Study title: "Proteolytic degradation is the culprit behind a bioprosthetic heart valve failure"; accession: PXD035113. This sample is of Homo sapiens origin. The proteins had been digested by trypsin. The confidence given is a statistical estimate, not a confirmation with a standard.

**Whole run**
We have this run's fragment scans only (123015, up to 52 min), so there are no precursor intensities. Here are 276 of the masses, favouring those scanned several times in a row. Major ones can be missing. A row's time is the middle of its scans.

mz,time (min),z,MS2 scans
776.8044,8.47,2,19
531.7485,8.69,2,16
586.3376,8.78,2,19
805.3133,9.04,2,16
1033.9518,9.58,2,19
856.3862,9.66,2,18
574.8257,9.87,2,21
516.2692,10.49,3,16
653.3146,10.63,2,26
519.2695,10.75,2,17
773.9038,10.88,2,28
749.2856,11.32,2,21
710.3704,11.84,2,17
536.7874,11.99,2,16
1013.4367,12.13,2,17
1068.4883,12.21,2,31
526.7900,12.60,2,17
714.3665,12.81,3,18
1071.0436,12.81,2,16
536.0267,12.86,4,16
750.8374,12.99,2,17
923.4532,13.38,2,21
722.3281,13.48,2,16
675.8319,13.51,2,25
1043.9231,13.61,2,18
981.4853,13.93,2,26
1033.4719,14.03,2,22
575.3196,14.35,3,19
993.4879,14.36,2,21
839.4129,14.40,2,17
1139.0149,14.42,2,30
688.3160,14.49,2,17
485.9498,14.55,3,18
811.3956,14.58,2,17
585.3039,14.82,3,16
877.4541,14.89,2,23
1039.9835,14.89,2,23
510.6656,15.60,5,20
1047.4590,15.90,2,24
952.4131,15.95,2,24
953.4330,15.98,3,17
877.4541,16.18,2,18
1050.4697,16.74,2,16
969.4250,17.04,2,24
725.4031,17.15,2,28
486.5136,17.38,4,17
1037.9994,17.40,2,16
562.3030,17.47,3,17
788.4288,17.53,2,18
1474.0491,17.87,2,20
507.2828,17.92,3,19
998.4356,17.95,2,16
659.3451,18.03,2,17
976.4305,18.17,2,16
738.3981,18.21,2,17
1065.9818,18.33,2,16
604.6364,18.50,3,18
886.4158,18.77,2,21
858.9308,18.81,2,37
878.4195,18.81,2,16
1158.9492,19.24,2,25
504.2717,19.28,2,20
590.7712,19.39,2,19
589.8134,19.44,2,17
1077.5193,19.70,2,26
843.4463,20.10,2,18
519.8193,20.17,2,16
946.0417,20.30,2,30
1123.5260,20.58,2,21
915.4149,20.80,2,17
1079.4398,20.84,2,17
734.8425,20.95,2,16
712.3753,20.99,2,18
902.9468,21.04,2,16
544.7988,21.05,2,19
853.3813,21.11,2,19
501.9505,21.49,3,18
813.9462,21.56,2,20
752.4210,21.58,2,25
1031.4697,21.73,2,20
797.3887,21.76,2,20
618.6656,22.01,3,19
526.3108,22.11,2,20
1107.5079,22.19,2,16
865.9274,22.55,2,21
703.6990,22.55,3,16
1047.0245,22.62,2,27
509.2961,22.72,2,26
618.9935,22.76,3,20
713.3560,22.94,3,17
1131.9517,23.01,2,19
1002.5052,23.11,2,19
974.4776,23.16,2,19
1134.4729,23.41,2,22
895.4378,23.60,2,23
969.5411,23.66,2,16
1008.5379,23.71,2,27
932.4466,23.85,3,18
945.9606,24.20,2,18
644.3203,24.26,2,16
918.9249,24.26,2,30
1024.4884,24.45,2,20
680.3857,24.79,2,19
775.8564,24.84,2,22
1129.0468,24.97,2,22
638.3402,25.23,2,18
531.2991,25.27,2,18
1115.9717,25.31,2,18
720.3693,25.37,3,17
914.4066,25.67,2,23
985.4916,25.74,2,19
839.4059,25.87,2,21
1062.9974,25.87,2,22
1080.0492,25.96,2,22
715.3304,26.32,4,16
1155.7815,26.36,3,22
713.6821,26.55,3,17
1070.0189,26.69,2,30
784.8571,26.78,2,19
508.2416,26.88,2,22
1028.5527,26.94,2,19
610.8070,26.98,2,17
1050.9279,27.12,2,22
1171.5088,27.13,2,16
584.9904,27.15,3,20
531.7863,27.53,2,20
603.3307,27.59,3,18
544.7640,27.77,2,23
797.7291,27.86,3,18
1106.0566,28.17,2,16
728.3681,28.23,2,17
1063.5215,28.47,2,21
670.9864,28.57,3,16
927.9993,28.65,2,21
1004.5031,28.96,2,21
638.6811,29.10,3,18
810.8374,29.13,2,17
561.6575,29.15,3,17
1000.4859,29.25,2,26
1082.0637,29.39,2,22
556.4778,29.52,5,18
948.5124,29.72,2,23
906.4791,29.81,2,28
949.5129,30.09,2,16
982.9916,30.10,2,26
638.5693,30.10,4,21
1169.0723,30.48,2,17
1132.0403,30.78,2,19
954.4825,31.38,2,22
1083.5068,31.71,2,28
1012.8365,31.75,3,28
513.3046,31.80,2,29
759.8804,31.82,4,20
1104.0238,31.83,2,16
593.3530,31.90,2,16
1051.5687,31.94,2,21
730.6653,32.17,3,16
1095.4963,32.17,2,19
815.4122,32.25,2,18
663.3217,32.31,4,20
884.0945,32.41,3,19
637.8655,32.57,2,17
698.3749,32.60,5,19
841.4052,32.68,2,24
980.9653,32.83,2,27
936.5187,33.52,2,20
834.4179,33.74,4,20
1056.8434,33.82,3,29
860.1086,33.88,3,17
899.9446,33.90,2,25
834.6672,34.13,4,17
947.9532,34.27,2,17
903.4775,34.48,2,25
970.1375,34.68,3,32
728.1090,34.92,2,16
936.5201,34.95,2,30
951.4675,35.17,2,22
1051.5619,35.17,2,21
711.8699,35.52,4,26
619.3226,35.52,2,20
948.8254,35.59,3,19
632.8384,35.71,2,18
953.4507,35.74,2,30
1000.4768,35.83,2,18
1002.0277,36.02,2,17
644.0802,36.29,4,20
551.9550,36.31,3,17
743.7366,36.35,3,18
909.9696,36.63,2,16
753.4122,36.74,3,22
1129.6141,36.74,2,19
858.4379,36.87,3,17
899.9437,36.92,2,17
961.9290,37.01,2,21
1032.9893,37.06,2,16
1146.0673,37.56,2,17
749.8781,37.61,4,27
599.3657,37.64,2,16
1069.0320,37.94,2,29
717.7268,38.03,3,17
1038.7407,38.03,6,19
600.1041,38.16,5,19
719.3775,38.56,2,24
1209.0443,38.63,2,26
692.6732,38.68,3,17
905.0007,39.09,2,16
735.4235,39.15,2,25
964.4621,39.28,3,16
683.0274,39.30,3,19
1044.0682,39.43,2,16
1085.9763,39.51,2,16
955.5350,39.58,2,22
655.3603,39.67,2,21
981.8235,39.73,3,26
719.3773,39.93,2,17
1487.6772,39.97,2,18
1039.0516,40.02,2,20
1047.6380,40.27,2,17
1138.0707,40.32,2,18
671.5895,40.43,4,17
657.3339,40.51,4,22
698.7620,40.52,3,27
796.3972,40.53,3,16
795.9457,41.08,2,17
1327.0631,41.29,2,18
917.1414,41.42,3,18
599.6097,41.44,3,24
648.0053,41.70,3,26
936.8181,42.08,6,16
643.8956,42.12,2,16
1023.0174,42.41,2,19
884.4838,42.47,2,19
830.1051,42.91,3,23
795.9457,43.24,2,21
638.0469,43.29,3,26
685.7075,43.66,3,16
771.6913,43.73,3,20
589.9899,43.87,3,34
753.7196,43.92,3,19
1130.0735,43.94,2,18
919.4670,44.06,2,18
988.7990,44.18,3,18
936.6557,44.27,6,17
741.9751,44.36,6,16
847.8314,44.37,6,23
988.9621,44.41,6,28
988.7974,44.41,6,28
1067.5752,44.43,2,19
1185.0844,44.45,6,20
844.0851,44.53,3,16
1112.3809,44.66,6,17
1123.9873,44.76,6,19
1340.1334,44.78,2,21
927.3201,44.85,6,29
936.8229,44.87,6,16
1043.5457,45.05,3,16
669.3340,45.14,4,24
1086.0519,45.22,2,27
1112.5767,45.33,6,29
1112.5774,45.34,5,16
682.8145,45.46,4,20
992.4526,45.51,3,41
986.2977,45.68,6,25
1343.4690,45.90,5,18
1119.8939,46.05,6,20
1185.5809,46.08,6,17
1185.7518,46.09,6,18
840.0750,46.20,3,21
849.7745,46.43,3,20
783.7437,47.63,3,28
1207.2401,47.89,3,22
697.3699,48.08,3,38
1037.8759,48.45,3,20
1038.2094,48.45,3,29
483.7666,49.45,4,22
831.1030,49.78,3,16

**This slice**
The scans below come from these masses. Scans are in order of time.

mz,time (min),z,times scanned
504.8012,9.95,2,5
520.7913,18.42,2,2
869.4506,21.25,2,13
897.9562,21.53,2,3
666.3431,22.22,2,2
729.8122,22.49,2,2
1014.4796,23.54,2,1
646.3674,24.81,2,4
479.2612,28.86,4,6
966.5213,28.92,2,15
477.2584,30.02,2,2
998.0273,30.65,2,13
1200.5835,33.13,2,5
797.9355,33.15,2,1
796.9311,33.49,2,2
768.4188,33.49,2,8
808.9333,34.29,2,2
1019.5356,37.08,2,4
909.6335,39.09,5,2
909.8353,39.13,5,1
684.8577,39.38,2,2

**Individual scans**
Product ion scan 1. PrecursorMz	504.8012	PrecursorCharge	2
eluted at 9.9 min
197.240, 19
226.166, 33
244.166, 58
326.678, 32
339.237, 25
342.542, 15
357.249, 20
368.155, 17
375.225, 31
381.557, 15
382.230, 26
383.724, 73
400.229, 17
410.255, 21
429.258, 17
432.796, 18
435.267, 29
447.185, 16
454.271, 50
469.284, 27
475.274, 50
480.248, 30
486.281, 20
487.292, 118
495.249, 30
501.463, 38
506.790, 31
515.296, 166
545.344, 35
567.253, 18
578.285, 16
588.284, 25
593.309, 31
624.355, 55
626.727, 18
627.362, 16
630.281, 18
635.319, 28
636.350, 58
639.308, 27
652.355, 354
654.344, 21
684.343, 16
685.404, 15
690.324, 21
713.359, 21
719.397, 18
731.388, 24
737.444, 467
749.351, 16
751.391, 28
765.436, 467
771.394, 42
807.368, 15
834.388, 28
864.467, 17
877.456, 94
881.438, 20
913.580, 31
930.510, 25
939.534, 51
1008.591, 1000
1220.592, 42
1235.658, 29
Labelled peaks:
| m/z | ion |
|---|---|
| 244.17 | y2 |
| 326.68 | b6^2 |
| 339.24 | y3-H2O |
| 357.25 | y3 |
| 515.30 | b5 |
| 624.36 | a6 |
| 635.32 | b6-NH3 |
| 652.36 | b6 |
| 737.44 | a7 |
| 765.44 | b7 |
| 1008.59 | precursor |
What it could be:
  RSASLHLPK [0.85]

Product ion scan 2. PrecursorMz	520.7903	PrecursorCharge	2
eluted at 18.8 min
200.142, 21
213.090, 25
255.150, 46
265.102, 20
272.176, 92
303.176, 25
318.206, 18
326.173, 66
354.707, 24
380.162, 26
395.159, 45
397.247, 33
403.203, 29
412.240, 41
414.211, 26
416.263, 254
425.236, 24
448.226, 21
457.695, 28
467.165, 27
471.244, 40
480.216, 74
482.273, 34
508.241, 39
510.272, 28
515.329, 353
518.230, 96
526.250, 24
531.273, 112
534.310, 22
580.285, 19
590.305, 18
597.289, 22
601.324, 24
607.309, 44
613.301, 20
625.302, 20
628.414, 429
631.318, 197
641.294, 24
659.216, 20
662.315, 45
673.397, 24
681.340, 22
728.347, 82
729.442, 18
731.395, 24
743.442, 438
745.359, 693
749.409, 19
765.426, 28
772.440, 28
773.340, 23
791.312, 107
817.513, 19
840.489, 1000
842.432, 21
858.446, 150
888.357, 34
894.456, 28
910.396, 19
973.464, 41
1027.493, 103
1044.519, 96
Labelled peaks:
| m/z | ion |
|---|---|
| 303.18 | y2 |
| 326.17 | internal PDL |
| 395.16 | b4-H2O |
| 412.24 | y7-NH3^2 |
| 416.26 | y3 |
| 425.24 | internal PDLV |
| 508.24 | b5-H2O |
| 515.33 | y4 |
| 526.25 | b5 |
| 607.31 | b6-H2O |
| 628.41 | y5 |
| 743.44 | y6 |
| 840.49 | y7 |
What it could be:
  EAPDLVLQR [0.99]

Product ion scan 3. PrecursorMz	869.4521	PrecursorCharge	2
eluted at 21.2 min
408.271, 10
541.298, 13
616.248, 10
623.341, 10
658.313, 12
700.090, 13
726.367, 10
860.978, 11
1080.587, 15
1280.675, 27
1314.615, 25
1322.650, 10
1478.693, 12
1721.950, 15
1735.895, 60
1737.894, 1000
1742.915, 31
Labelled peaks:
| m/z | ion |
|---|---|
| 658.31 | b7 |
| 1080.59 | y9 |
| 1280.68 | y11 |
| 1314.62 | b13-NH3 |
| 1478.69 | b14 |
| 1737.89 | precursor |
What it could be:
  TGEAVAEKDSEITFIK [0.60]

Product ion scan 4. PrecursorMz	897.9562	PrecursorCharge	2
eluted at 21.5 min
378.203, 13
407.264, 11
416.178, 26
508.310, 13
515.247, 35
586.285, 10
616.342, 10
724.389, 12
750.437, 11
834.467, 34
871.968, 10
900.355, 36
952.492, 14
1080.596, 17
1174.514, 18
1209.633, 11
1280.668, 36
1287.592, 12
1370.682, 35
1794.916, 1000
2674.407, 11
Labelled peaks:
| m/z | ion |
|---|---|
| 407.26 | y3 |
| 416.18 | b4 |
| 508.31 | y4 |
| 515.25 | b5 |
| 586.29 | b6 |
| 750.44 | y6 |
| 952.49 | y8 |
| 1080.60 | y9 |
| 1174.51 | b11 |
| 1209.63 | y10 |
| 1280.67 | y11 |
| 1287.59 | b12 |
| 1794.92 | precursor |
What it could be:
  [Carbamidomethyl]-TGEAVAEKDSEITFIK [0.60]
  TGE[Carbamidomethyl]AVAEKDSEITFIK [0.10]
Too few site-determining ions to place the modification firmly.

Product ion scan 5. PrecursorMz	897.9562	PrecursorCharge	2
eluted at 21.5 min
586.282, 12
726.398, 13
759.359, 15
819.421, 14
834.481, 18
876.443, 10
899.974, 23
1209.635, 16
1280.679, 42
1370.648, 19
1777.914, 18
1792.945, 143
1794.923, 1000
Labelled peaks:
| m/z | ion |
|---|---|
| 586.28 | b6 |
| 759.36 | b14-H2O^2 |
| 1209.64 | y10 |
| 1280.68 | y11 |
| 1370.65 | b13-H2O |
| 1794.92 | precursor |
What it could be:
  [Carbamidomethyl]-TGEAVAEKDSEITFIK [0.25]
  TGE[Carbamidomethyl]AVAEKDSEITFIK [0.10]
Too few site-determining ions to place the modification firmly.

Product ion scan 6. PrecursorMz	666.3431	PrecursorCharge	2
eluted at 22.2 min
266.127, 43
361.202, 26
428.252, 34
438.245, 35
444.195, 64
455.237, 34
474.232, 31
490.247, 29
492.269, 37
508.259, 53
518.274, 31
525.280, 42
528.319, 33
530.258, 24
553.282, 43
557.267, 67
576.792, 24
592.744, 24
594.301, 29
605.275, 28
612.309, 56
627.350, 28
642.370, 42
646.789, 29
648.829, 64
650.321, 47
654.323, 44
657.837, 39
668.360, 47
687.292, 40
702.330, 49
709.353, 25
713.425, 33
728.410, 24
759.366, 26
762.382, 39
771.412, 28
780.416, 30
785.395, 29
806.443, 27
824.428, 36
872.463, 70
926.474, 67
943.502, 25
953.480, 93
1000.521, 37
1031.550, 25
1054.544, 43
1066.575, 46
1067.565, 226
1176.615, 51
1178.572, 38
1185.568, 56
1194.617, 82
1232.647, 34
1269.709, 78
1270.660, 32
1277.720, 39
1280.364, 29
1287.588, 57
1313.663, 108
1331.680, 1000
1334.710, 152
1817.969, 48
Labelled peaks:
| m/z | ion |
|---|---|
| 266.13 | b2 |
| 361.20 | b3-H2O |
| 490.25 | b4-H2O |
| 508.26 | b4 |
| 525.28 | y9-NH3^2 |
| 553.28 | y4 |
| 654.32 | y5 |
| 657.84 | precursor-NH3^2 |
| 762.38 | b7-NH3 |
| 824.43 | y7 |
| 926.47 | b8 |
| 953.48 | y8 |
| 1054.54 | b9 |
| 1066.58 | y9 |
| 1176.62 | y10-H2O |
| 1185.57 | b10 |
| 1194.62 | y10 |
| 1331.68 | precursor |
What it could be:
  HQLEGLTFQMK [0.99]

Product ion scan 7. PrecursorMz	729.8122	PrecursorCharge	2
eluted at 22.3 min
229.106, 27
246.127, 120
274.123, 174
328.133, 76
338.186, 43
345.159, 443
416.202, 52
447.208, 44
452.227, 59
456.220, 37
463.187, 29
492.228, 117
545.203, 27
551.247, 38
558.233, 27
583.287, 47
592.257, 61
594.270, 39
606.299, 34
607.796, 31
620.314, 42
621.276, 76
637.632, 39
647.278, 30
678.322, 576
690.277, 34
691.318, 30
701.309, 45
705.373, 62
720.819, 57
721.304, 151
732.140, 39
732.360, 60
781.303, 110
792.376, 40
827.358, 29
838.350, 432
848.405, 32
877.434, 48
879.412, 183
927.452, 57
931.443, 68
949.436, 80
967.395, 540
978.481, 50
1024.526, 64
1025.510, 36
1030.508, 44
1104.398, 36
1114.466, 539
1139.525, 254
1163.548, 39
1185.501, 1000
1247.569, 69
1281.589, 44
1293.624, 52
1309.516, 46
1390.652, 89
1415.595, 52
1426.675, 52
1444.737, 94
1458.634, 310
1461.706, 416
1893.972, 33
Labelled peaks:
| m/z | ion |
|---|---|
| 246.13 | a2 |
| 274.12 | b2 |
| 338.19 | y2 |
| 345.16 | b3 |
| 452.23 | y3 |
| 492.23 | b4 |
| 621.28 | b5 |
| 678.32 | y5 |
| 721.30 | precursor-NH3^2 |
| 781.30 | b6 |
| 838.35 | y6 |
| 967.40 | y7 |
| 1114.47 | y8 |
| 1185.50 | y9 |
What it could be:
  C[Carbamidomethyl]LAFEC[Carbamidomethyl]PENYR [0.99]

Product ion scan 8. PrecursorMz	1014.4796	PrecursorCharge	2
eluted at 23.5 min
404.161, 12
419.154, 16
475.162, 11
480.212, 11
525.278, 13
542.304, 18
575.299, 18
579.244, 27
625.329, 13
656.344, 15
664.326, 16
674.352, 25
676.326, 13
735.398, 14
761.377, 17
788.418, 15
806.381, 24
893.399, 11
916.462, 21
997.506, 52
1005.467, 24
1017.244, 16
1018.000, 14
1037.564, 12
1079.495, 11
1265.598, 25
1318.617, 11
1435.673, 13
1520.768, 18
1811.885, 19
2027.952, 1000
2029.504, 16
Labelled peaks:
| m/z | ion |
|---|---|
| 419.15 | b4-H2O |
| 575.30 | y5 |
| 579.24 | b6 |
| 806.38 | y8 |
| 916.46 | y9-H2O |
| 1005.47 | precursor-H2O^2 |
| 1265.60 | y11 |
| 1318.62 | y12-H2O |
| 1435.67 | b14-H2O |
| 1520.77 | y14 |
| 1811.89 | y17 |
| 2027.95 | precursor |
What it could be:
  SEYGAALAW[Oxidation]EKGSSGLEEK [0.40]

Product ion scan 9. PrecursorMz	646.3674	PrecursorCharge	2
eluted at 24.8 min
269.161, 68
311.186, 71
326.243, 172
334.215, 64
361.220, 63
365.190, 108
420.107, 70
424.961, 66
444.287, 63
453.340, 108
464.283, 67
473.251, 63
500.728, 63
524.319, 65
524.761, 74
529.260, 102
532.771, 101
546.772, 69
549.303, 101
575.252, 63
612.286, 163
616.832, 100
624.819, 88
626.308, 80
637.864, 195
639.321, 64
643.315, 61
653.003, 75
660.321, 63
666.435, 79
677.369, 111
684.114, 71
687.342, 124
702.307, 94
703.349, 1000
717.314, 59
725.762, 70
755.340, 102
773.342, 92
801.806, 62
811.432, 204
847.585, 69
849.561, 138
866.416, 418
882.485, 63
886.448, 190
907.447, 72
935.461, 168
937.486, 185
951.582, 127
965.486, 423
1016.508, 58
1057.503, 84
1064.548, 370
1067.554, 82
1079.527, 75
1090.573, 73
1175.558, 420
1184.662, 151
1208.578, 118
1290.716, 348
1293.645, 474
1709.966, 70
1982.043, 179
Labelled peaks:
| m/z | ion |
|---|---|
| 365.19 | b3 |
| 464.28 | y8^2 |
| 626.31 | b5 |
| 637.86 | precursor-NH3^2 |
| 666.44 | y6 |
What it could be:
  HNIFNPPIIAR [0.60]

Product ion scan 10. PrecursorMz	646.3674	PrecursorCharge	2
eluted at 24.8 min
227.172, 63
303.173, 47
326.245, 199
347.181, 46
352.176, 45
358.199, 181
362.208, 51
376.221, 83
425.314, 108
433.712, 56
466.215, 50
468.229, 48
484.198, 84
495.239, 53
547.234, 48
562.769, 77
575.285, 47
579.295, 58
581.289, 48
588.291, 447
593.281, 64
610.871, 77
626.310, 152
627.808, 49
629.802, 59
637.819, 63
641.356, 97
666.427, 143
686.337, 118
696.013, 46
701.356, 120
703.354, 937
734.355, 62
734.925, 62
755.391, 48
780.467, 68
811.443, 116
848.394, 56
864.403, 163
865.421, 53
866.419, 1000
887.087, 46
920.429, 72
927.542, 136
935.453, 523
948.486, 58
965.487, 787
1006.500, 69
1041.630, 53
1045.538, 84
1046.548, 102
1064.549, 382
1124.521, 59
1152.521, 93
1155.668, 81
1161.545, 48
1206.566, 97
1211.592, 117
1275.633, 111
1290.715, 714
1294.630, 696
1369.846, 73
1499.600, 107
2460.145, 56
Labelled peaks:
| m/z | ion |
|---|---|
| 347.18 | b3-H2O |
| 495.24 | b4-NH3 |
| 626.31 | b5 |
| 666.43 | y6 |
| 780.47 | y7 |
| 927.54 | y8 |
What it could be:
  HNIFNPPIIAR [0.90]

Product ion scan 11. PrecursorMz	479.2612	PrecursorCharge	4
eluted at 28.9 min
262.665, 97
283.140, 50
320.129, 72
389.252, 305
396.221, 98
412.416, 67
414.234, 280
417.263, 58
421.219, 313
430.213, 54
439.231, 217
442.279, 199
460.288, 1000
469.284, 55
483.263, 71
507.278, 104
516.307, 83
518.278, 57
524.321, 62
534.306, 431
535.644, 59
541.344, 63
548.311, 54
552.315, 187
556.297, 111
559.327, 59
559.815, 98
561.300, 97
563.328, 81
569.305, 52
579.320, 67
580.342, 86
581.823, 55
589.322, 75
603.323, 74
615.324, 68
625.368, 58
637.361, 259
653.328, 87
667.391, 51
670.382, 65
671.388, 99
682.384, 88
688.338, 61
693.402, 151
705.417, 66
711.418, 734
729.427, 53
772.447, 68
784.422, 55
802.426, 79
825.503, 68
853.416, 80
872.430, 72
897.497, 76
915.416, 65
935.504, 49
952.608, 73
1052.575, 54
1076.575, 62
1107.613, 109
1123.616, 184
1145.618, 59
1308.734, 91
Labelled peaks: none
What it could be: unknown

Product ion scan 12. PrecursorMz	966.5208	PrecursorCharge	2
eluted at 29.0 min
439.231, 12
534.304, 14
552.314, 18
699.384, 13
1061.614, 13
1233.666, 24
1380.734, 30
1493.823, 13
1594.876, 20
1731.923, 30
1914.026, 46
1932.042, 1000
Labelled peaks:
| m/z | ion |
|---|---|
| 439.23 | b4 |
| 534.30 | b5-H2O |
| 552.31 | b5 |
| 699.38 | b6 |
| 1061.61 | y9 |
| 1233.67 | y11 |
| 1380.73 | y12 |
| 1493.82 | y13 |
| 1594.88 | y14 |
| 1731.92 | y15 |
| 1932.04 | precursor |
What it could be:
  SLHTLFGDKLC[Carbamidomethyl]TVATLR [0.90]

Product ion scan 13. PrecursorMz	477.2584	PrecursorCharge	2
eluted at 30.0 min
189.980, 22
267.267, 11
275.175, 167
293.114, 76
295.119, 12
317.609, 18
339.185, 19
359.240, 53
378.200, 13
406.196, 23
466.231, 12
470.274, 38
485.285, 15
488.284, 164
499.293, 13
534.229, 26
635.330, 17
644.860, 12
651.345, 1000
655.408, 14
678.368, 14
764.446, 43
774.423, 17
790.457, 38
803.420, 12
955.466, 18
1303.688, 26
Labelled peaks: none
What it could be: unassigned

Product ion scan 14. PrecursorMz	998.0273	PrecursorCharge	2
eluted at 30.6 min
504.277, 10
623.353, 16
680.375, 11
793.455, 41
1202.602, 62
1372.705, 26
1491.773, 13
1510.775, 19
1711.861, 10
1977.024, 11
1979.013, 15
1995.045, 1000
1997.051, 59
Labelled peaks:
| m/z | ion |
|---|---|
| 504.28 | y5 |
| 623.35 | b6 |
| 680.38 | b7 |
| 793.46 | b8 |
| 1202.60 | y11 |
| 1372.71 | y13 |
| 1491.77 | b14 |
| 1711.86 | y16 |
| 1995.05 | precursor |
What it could be:
  LAVTTHGLPC[Carbamidomethyl]LAWASAQAK [0.90]

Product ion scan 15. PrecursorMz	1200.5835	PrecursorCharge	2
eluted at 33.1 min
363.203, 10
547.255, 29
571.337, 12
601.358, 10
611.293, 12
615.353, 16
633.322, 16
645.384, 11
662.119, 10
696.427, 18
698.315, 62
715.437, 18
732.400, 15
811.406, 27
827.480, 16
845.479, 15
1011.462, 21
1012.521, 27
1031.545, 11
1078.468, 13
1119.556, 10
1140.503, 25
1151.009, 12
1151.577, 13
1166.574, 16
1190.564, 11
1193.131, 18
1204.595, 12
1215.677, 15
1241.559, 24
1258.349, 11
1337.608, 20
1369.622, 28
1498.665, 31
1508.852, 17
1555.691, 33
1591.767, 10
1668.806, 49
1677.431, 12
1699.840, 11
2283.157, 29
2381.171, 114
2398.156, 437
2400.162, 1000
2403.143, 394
Labelled peaks:
| m/z | ion |
|---|---|
| 363.20 | y3 |
| 611.29 | y5 |
| 633.32 | b6 |
| 698.32 | y6 |
| 732.40 | b7 |
| 811.41 | y7 |
| 827.48 | b8-H2O |
| 845.48 | b8 |
| 1011.46 | y9 |
| 1031.55 | b10 |
| 1140.50 | y10 |
| 1241.56 | y11 |
| 1369.62 | y13 |
| 1498.67 | y14 |
| 1555.69 | y15 |
| 1668.81 | y16 |
| 2400.16 | precursor |
What it could be:
  MTVSTLVLGEGATEAEISM[Oxidation]TSTR [0.90]

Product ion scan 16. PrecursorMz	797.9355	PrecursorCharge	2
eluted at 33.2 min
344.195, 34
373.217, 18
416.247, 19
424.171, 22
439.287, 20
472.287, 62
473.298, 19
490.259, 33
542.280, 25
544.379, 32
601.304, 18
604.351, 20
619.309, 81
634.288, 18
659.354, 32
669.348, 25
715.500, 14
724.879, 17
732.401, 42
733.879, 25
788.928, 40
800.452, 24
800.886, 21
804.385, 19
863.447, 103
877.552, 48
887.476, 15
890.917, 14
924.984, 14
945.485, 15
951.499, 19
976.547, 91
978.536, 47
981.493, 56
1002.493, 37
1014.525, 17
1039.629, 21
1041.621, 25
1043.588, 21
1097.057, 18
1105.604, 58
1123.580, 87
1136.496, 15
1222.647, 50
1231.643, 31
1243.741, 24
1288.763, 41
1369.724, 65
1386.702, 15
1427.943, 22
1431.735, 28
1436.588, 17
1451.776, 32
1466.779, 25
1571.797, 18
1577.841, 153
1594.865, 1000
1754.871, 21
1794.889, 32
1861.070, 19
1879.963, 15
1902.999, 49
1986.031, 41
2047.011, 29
Labelled peaks:
| m/z | ion |
|---|---|
| 344.20 | y3-H2O |
| 373.22 | b3 |
| 472.29 | b4 |
| 490.26 | y4 |
| 601.30 | y5-H2O |
| 604.35 | internal PFVFL |
| 619.31 | y5 |
| 724.88 | b12^2 |
| 732.40 | y6 |
| 733.88 | y12^2 |
| 788.93 | precursor-H2O^2 |
| 1105.60 | b9 |
| 1123.58 | y9 |
| 1222.65 | y10 |
| 1369.72 | y11 |
| 1431.74 | b12-NH3 |
| 1466.78 | y12 |
| 1594.87 | precursor |
What it could be:
  KPFVFLMIEQNTK [0.99]

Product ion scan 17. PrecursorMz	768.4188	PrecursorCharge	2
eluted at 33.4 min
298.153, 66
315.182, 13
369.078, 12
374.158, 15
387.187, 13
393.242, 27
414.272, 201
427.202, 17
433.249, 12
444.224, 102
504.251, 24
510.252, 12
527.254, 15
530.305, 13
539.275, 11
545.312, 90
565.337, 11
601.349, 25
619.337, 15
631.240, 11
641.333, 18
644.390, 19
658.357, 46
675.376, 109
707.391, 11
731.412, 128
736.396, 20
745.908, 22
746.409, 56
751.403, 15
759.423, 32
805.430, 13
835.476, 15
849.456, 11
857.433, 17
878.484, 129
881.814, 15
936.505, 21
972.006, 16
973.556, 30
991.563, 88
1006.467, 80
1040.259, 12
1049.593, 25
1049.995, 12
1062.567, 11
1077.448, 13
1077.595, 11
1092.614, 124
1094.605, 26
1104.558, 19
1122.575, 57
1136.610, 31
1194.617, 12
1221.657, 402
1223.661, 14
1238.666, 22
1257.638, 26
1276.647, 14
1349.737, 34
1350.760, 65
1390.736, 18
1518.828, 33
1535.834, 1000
Labelled peaks:
| m/z | ion |
|---|---|
| 298.15 | b2-NH3 |
| 315.18 | b2 |
| 414.27 | y4 |
| 427.20 | b3-NH3 |
| 444.22 | b3 |
| 527.25 | b4-H2O |
| 545.31 | y5 |
| 641.33 | b5-NH3 |
| 644.39 | y6 |
| 658.36 | b5 |
| 675.38 | y12^2 |
| 731.41 | y7 |
| 759.42 | precursor-H2O^2 |
| 805.43 | b6 |
| 878.48 | y8 |
| 973.56 | y9-H2O |
| 991.56 | y9 |
| 1092.61 | y10 |
| 1104.56 | b9-H2O |
| 1122.58 | b9 |
| 1221.66 | y11 |
| 1276.65 | b11 |
| 1349.74 | y12 |
| 1535.83 | precursor |
What it could be:
  WKETLFSVMPGLK [0.99]

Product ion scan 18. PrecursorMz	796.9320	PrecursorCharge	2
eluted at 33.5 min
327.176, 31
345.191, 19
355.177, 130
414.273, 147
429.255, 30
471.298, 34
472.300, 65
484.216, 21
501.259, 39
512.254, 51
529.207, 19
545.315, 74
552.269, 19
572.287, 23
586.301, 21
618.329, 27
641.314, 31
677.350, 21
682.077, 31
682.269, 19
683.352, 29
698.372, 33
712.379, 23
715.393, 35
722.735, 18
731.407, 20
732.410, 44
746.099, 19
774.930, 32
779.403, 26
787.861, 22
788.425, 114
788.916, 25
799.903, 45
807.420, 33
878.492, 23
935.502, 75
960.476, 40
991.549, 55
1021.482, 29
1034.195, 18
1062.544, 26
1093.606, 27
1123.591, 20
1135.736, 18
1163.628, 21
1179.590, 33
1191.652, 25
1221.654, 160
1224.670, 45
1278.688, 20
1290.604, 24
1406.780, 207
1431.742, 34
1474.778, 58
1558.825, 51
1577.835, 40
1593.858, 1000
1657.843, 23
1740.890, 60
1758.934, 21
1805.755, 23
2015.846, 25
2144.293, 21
Labelled peaks:
| m/z | ion |
|---|---|
| 355.18 | b2-NH3 |
| 414.27 | y4 |
| 484.22 | b3-NH3 |
| 545.32 | y5 |
| 731.41 | y7 |
| 788.43 | precursor-NH3^2 |
| 878.49 | y8 |
| 991.55 | y9 |
| 1179.59 | b9 |
| 1221.65 | y11 |
| 1406.78 | y12 |
What it could be:
  WK[Carbamidomethyl]ETLFSVMPGLK [0.45]
  [Carbamidomethyl]-WKETLFSVMPGLK [0.30]
Too few site-determining ions to place the modification firmly.

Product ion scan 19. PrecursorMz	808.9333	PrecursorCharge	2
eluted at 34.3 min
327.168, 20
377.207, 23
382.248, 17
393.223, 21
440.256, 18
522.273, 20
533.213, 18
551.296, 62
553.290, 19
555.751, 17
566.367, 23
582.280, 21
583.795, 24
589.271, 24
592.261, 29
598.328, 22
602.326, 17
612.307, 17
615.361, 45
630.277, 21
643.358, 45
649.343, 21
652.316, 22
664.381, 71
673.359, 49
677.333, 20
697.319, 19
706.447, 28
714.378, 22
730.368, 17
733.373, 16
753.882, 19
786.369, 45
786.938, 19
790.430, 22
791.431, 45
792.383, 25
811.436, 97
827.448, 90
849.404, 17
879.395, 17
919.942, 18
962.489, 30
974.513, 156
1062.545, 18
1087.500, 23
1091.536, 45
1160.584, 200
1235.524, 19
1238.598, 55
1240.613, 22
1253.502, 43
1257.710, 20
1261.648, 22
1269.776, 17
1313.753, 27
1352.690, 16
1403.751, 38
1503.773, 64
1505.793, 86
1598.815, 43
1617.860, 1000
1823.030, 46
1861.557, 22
Labelled peaks:
| m/z | ion |
|---|---|
| 393.22 | y3 |
| 440.26 | b4-NH3 |
| 551.30 | y5 |
| 615.36 | a5 |
| 643.36 | b5 |
| 664.38 | y6 |
| 673.36 | y10^2 |
| 790.43 | b6 |
| 827.45 | y7 |
| 974.51 | y8 |
| 1160.58 | y9 |
| 1503.77 | y12 |
What it could be:
  ITGK[Carbamidomethyl]WFYIASAFR [0.50]
  [Carbamidomethyl]-ITGKWFYIASAFR [0.25]
Too few site-determining ions to place the modification firmly.

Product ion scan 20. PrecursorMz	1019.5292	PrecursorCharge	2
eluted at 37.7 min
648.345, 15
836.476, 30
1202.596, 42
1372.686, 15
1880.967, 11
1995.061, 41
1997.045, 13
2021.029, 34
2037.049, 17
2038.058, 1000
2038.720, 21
Labelled peaks:
| m/z | ion |
|---|---|
| 648.35 | b6-H2O |
| 836.48 | b8 |
| 1202.60 | y11 |
| 1372.69 | y13 |
| 2038.06 | precursor |
What it could be:
  [Carbamyl]-LAVTTHGLPC[Carbamidomethyl]LAWASAQAK [0.35]

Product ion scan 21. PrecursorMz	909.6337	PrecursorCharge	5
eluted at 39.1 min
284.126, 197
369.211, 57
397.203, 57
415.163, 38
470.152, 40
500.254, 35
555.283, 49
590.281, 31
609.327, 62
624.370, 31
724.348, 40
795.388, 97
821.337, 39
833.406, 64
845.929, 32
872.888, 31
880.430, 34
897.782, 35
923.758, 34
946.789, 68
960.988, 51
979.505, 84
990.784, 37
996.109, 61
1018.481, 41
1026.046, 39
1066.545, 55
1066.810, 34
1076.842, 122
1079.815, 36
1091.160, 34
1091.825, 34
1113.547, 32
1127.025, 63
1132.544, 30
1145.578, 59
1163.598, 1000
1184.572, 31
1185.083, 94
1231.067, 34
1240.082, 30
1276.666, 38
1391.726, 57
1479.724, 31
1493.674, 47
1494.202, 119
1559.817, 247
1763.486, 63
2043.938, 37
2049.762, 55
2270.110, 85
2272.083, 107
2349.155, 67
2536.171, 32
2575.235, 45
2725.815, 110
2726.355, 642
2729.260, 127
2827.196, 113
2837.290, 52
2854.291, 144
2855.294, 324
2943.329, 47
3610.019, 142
Labelled peaks:
| m/z | ion |
|---|---|
| 284.13 | internal PAD |
| 369.21 | internal PSLA |
| 415.16 | b6-NH3^2 |
| 609.33 | y5 |
| 724.35 | y6 |
| 795.39 | y7 |
| 845.93 | y16^2 |
| 979.51 | y9 |
| 1066.55 | y10 |
| 1145.58 | y11-H2O |
| 1163.60 | y11 |
| 1184.57 | b9 |
| 1240.08 | b20-NH3^2 |
| 1276.67 | y12 |
| 1391.73 | y13 |
| 1559.82 | y15 |
| 2349.16 | b19-H2O |
| 2837.29 | b23-NH3 |
| 2854.29 | b23 |
| 2855.29 | b23 13C |
What it could be:
  [Delta:H(2)C(2)]-LKEC[Carbamidomethyl]C[Carbamidomethyl]EKPLLEKSH[Oxidation]C[Carbamidomethyl]IAEVENDEMPADLPSLAADFVESK [0.20]
  [Delta:H(2)C(2)]-LKEC[Carbamidomethyl]C[Carbamidomethyl]EKP[Oxidation]LLEKSHC[Carbamidomethyl]IAEVENDEMPADLPSLAADFVESK [0.10]
  [Delta:H(2)C(2)]-LKEC[Carbamidomethyl]C[Carbamidomethyl]EKPLLEKSHC[Carbamidomethyl]IAEVENDEM[Oxidation]PADLPSLAADFVESK [0.05]
Too few site-determining ions to place the modification firmly.

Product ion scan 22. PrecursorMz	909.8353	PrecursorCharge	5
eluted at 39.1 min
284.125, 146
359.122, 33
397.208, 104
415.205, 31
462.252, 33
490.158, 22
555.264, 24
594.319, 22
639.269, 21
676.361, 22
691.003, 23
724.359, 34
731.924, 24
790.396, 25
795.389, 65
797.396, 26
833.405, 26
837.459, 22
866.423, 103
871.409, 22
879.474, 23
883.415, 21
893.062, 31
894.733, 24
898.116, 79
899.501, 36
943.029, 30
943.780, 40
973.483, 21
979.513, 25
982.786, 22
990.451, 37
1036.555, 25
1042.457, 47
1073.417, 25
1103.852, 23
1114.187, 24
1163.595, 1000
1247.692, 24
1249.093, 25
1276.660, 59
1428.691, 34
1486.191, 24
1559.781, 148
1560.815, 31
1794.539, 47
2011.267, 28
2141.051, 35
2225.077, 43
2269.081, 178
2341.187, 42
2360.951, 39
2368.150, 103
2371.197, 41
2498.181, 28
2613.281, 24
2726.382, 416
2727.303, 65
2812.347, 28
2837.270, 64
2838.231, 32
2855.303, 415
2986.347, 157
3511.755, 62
Labelled peaks:
| m/z | ion |
|---|---|
| 284.13 | internal PAD |
| 359.12 | internal END |
| 397.21 | b3-NH3 |
| 462.25 | y4 |
| 490.16 | internal NDEM |
| 724.36 | y6 |
| 795.39 | y7 |
| 866.42 | y8 |
| 979.51 | y9 |
| 1163.60 | y11 |
| 1249.09 | b20^2 |
| 1276.66 | y12 |
| 1559.78 | y15 |
| 2269.08 | b18 |
| 2368.15 | b19 |
| 2837.27 | b23-H2O |
| 2838.23 | b23-NH3 |
| 2855.30 | b23 |
| 2986.35 | b24 |
What it could be:
  [Carbamyl]-LKEC[Carbamidomethyl]C[Carbamidomethyl]EKPLLEKSHC[Carbamidomethyl]IAEVENDEMPADLPSLAADFVESK [0.35]

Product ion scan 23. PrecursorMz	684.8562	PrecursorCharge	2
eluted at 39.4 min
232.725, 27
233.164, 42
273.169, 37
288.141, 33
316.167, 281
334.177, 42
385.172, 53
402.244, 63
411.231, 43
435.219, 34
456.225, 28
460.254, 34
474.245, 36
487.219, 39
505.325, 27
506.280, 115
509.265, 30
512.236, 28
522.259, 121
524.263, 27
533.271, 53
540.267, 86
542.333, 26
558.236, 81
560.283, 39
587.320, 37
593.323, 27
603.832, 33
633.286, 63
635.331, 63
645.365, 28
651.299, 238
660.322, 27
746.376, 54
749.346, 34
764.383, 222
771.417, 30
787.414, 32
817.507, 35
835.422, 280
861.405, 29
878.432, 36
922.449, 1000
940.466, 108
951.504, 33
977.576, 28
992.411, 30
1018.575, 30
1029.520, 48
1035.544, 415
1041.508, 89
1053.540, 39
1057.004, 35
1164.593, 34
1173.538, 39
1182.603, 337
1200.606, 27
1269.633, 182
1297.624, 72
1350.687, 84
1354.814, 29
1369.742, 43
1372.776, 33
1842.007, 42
Labelled peaks: none
What it could be: no confident match

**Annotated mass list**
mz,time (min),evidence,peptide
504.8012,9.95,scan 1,RSASLHLPK
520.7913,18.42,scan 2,EAPDLVLQR
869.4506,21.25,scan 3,TGEAVAEKDSEITFIK (uncertain)
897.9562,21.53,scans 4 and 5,[Carbamidomethyl]-TGEAVAEKDSEITFIK (uncertain)
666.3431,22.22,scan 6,HQLEGLTFQMK
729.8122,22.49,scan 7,C[Carbamidomethyl]LAFEC[Carbamidomethyl]PENYR
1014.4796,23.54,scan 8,SEYGAALAW[Oxidation]EKGSSGLEEK (only a guess)
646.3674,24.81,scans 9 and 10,HNIFNPPIIAR
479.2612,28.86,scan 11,not assigned
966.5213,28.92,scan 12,SLHTLFGDKLC[Carbamidomethyl]TVATLR
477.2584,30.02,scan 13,not assigned
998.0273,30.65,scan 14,LAVTTHGLPC[Carbamidomethyl]LAWASAQAK
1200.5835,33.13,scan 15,MTVSTLVLGEGATEAEISM[Oxidation]TSTR
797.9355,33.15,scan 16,KPFVFLMIEQNTK
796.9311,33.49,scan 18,WK[Carbamidomethyl]ETLFSVMPGLK (only a guess)
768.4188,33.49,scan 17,WKETLFSVMPGLK
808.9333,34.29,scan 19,ITGK[Carbamidomethyl]WFYIASAFR (only a guess)
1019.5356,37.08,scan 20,[Carbamyl]-LAVTTHGLPC[Carbamidomethyl]LAWASAQAK (only a guess)
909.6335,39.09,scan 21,[Delta:H(2)C(2)]-LKEC[Carbamidomethyl]C[Carbamidomethyl]EKPLLEKSH[Oxidation]C[Carbamidomethyl]IAEVENDEMPADLPSLAADFVESK (only a guess)
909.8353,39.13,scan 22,[Carbamyl]-LKEC[Carbamidomethyl]C[Carbamidomethyl]EKPLLEKSHC[Carbamidomethyl]IAEVENDEMPADLPSLAADFVESK (only a guess)
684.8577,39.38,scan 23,not assigned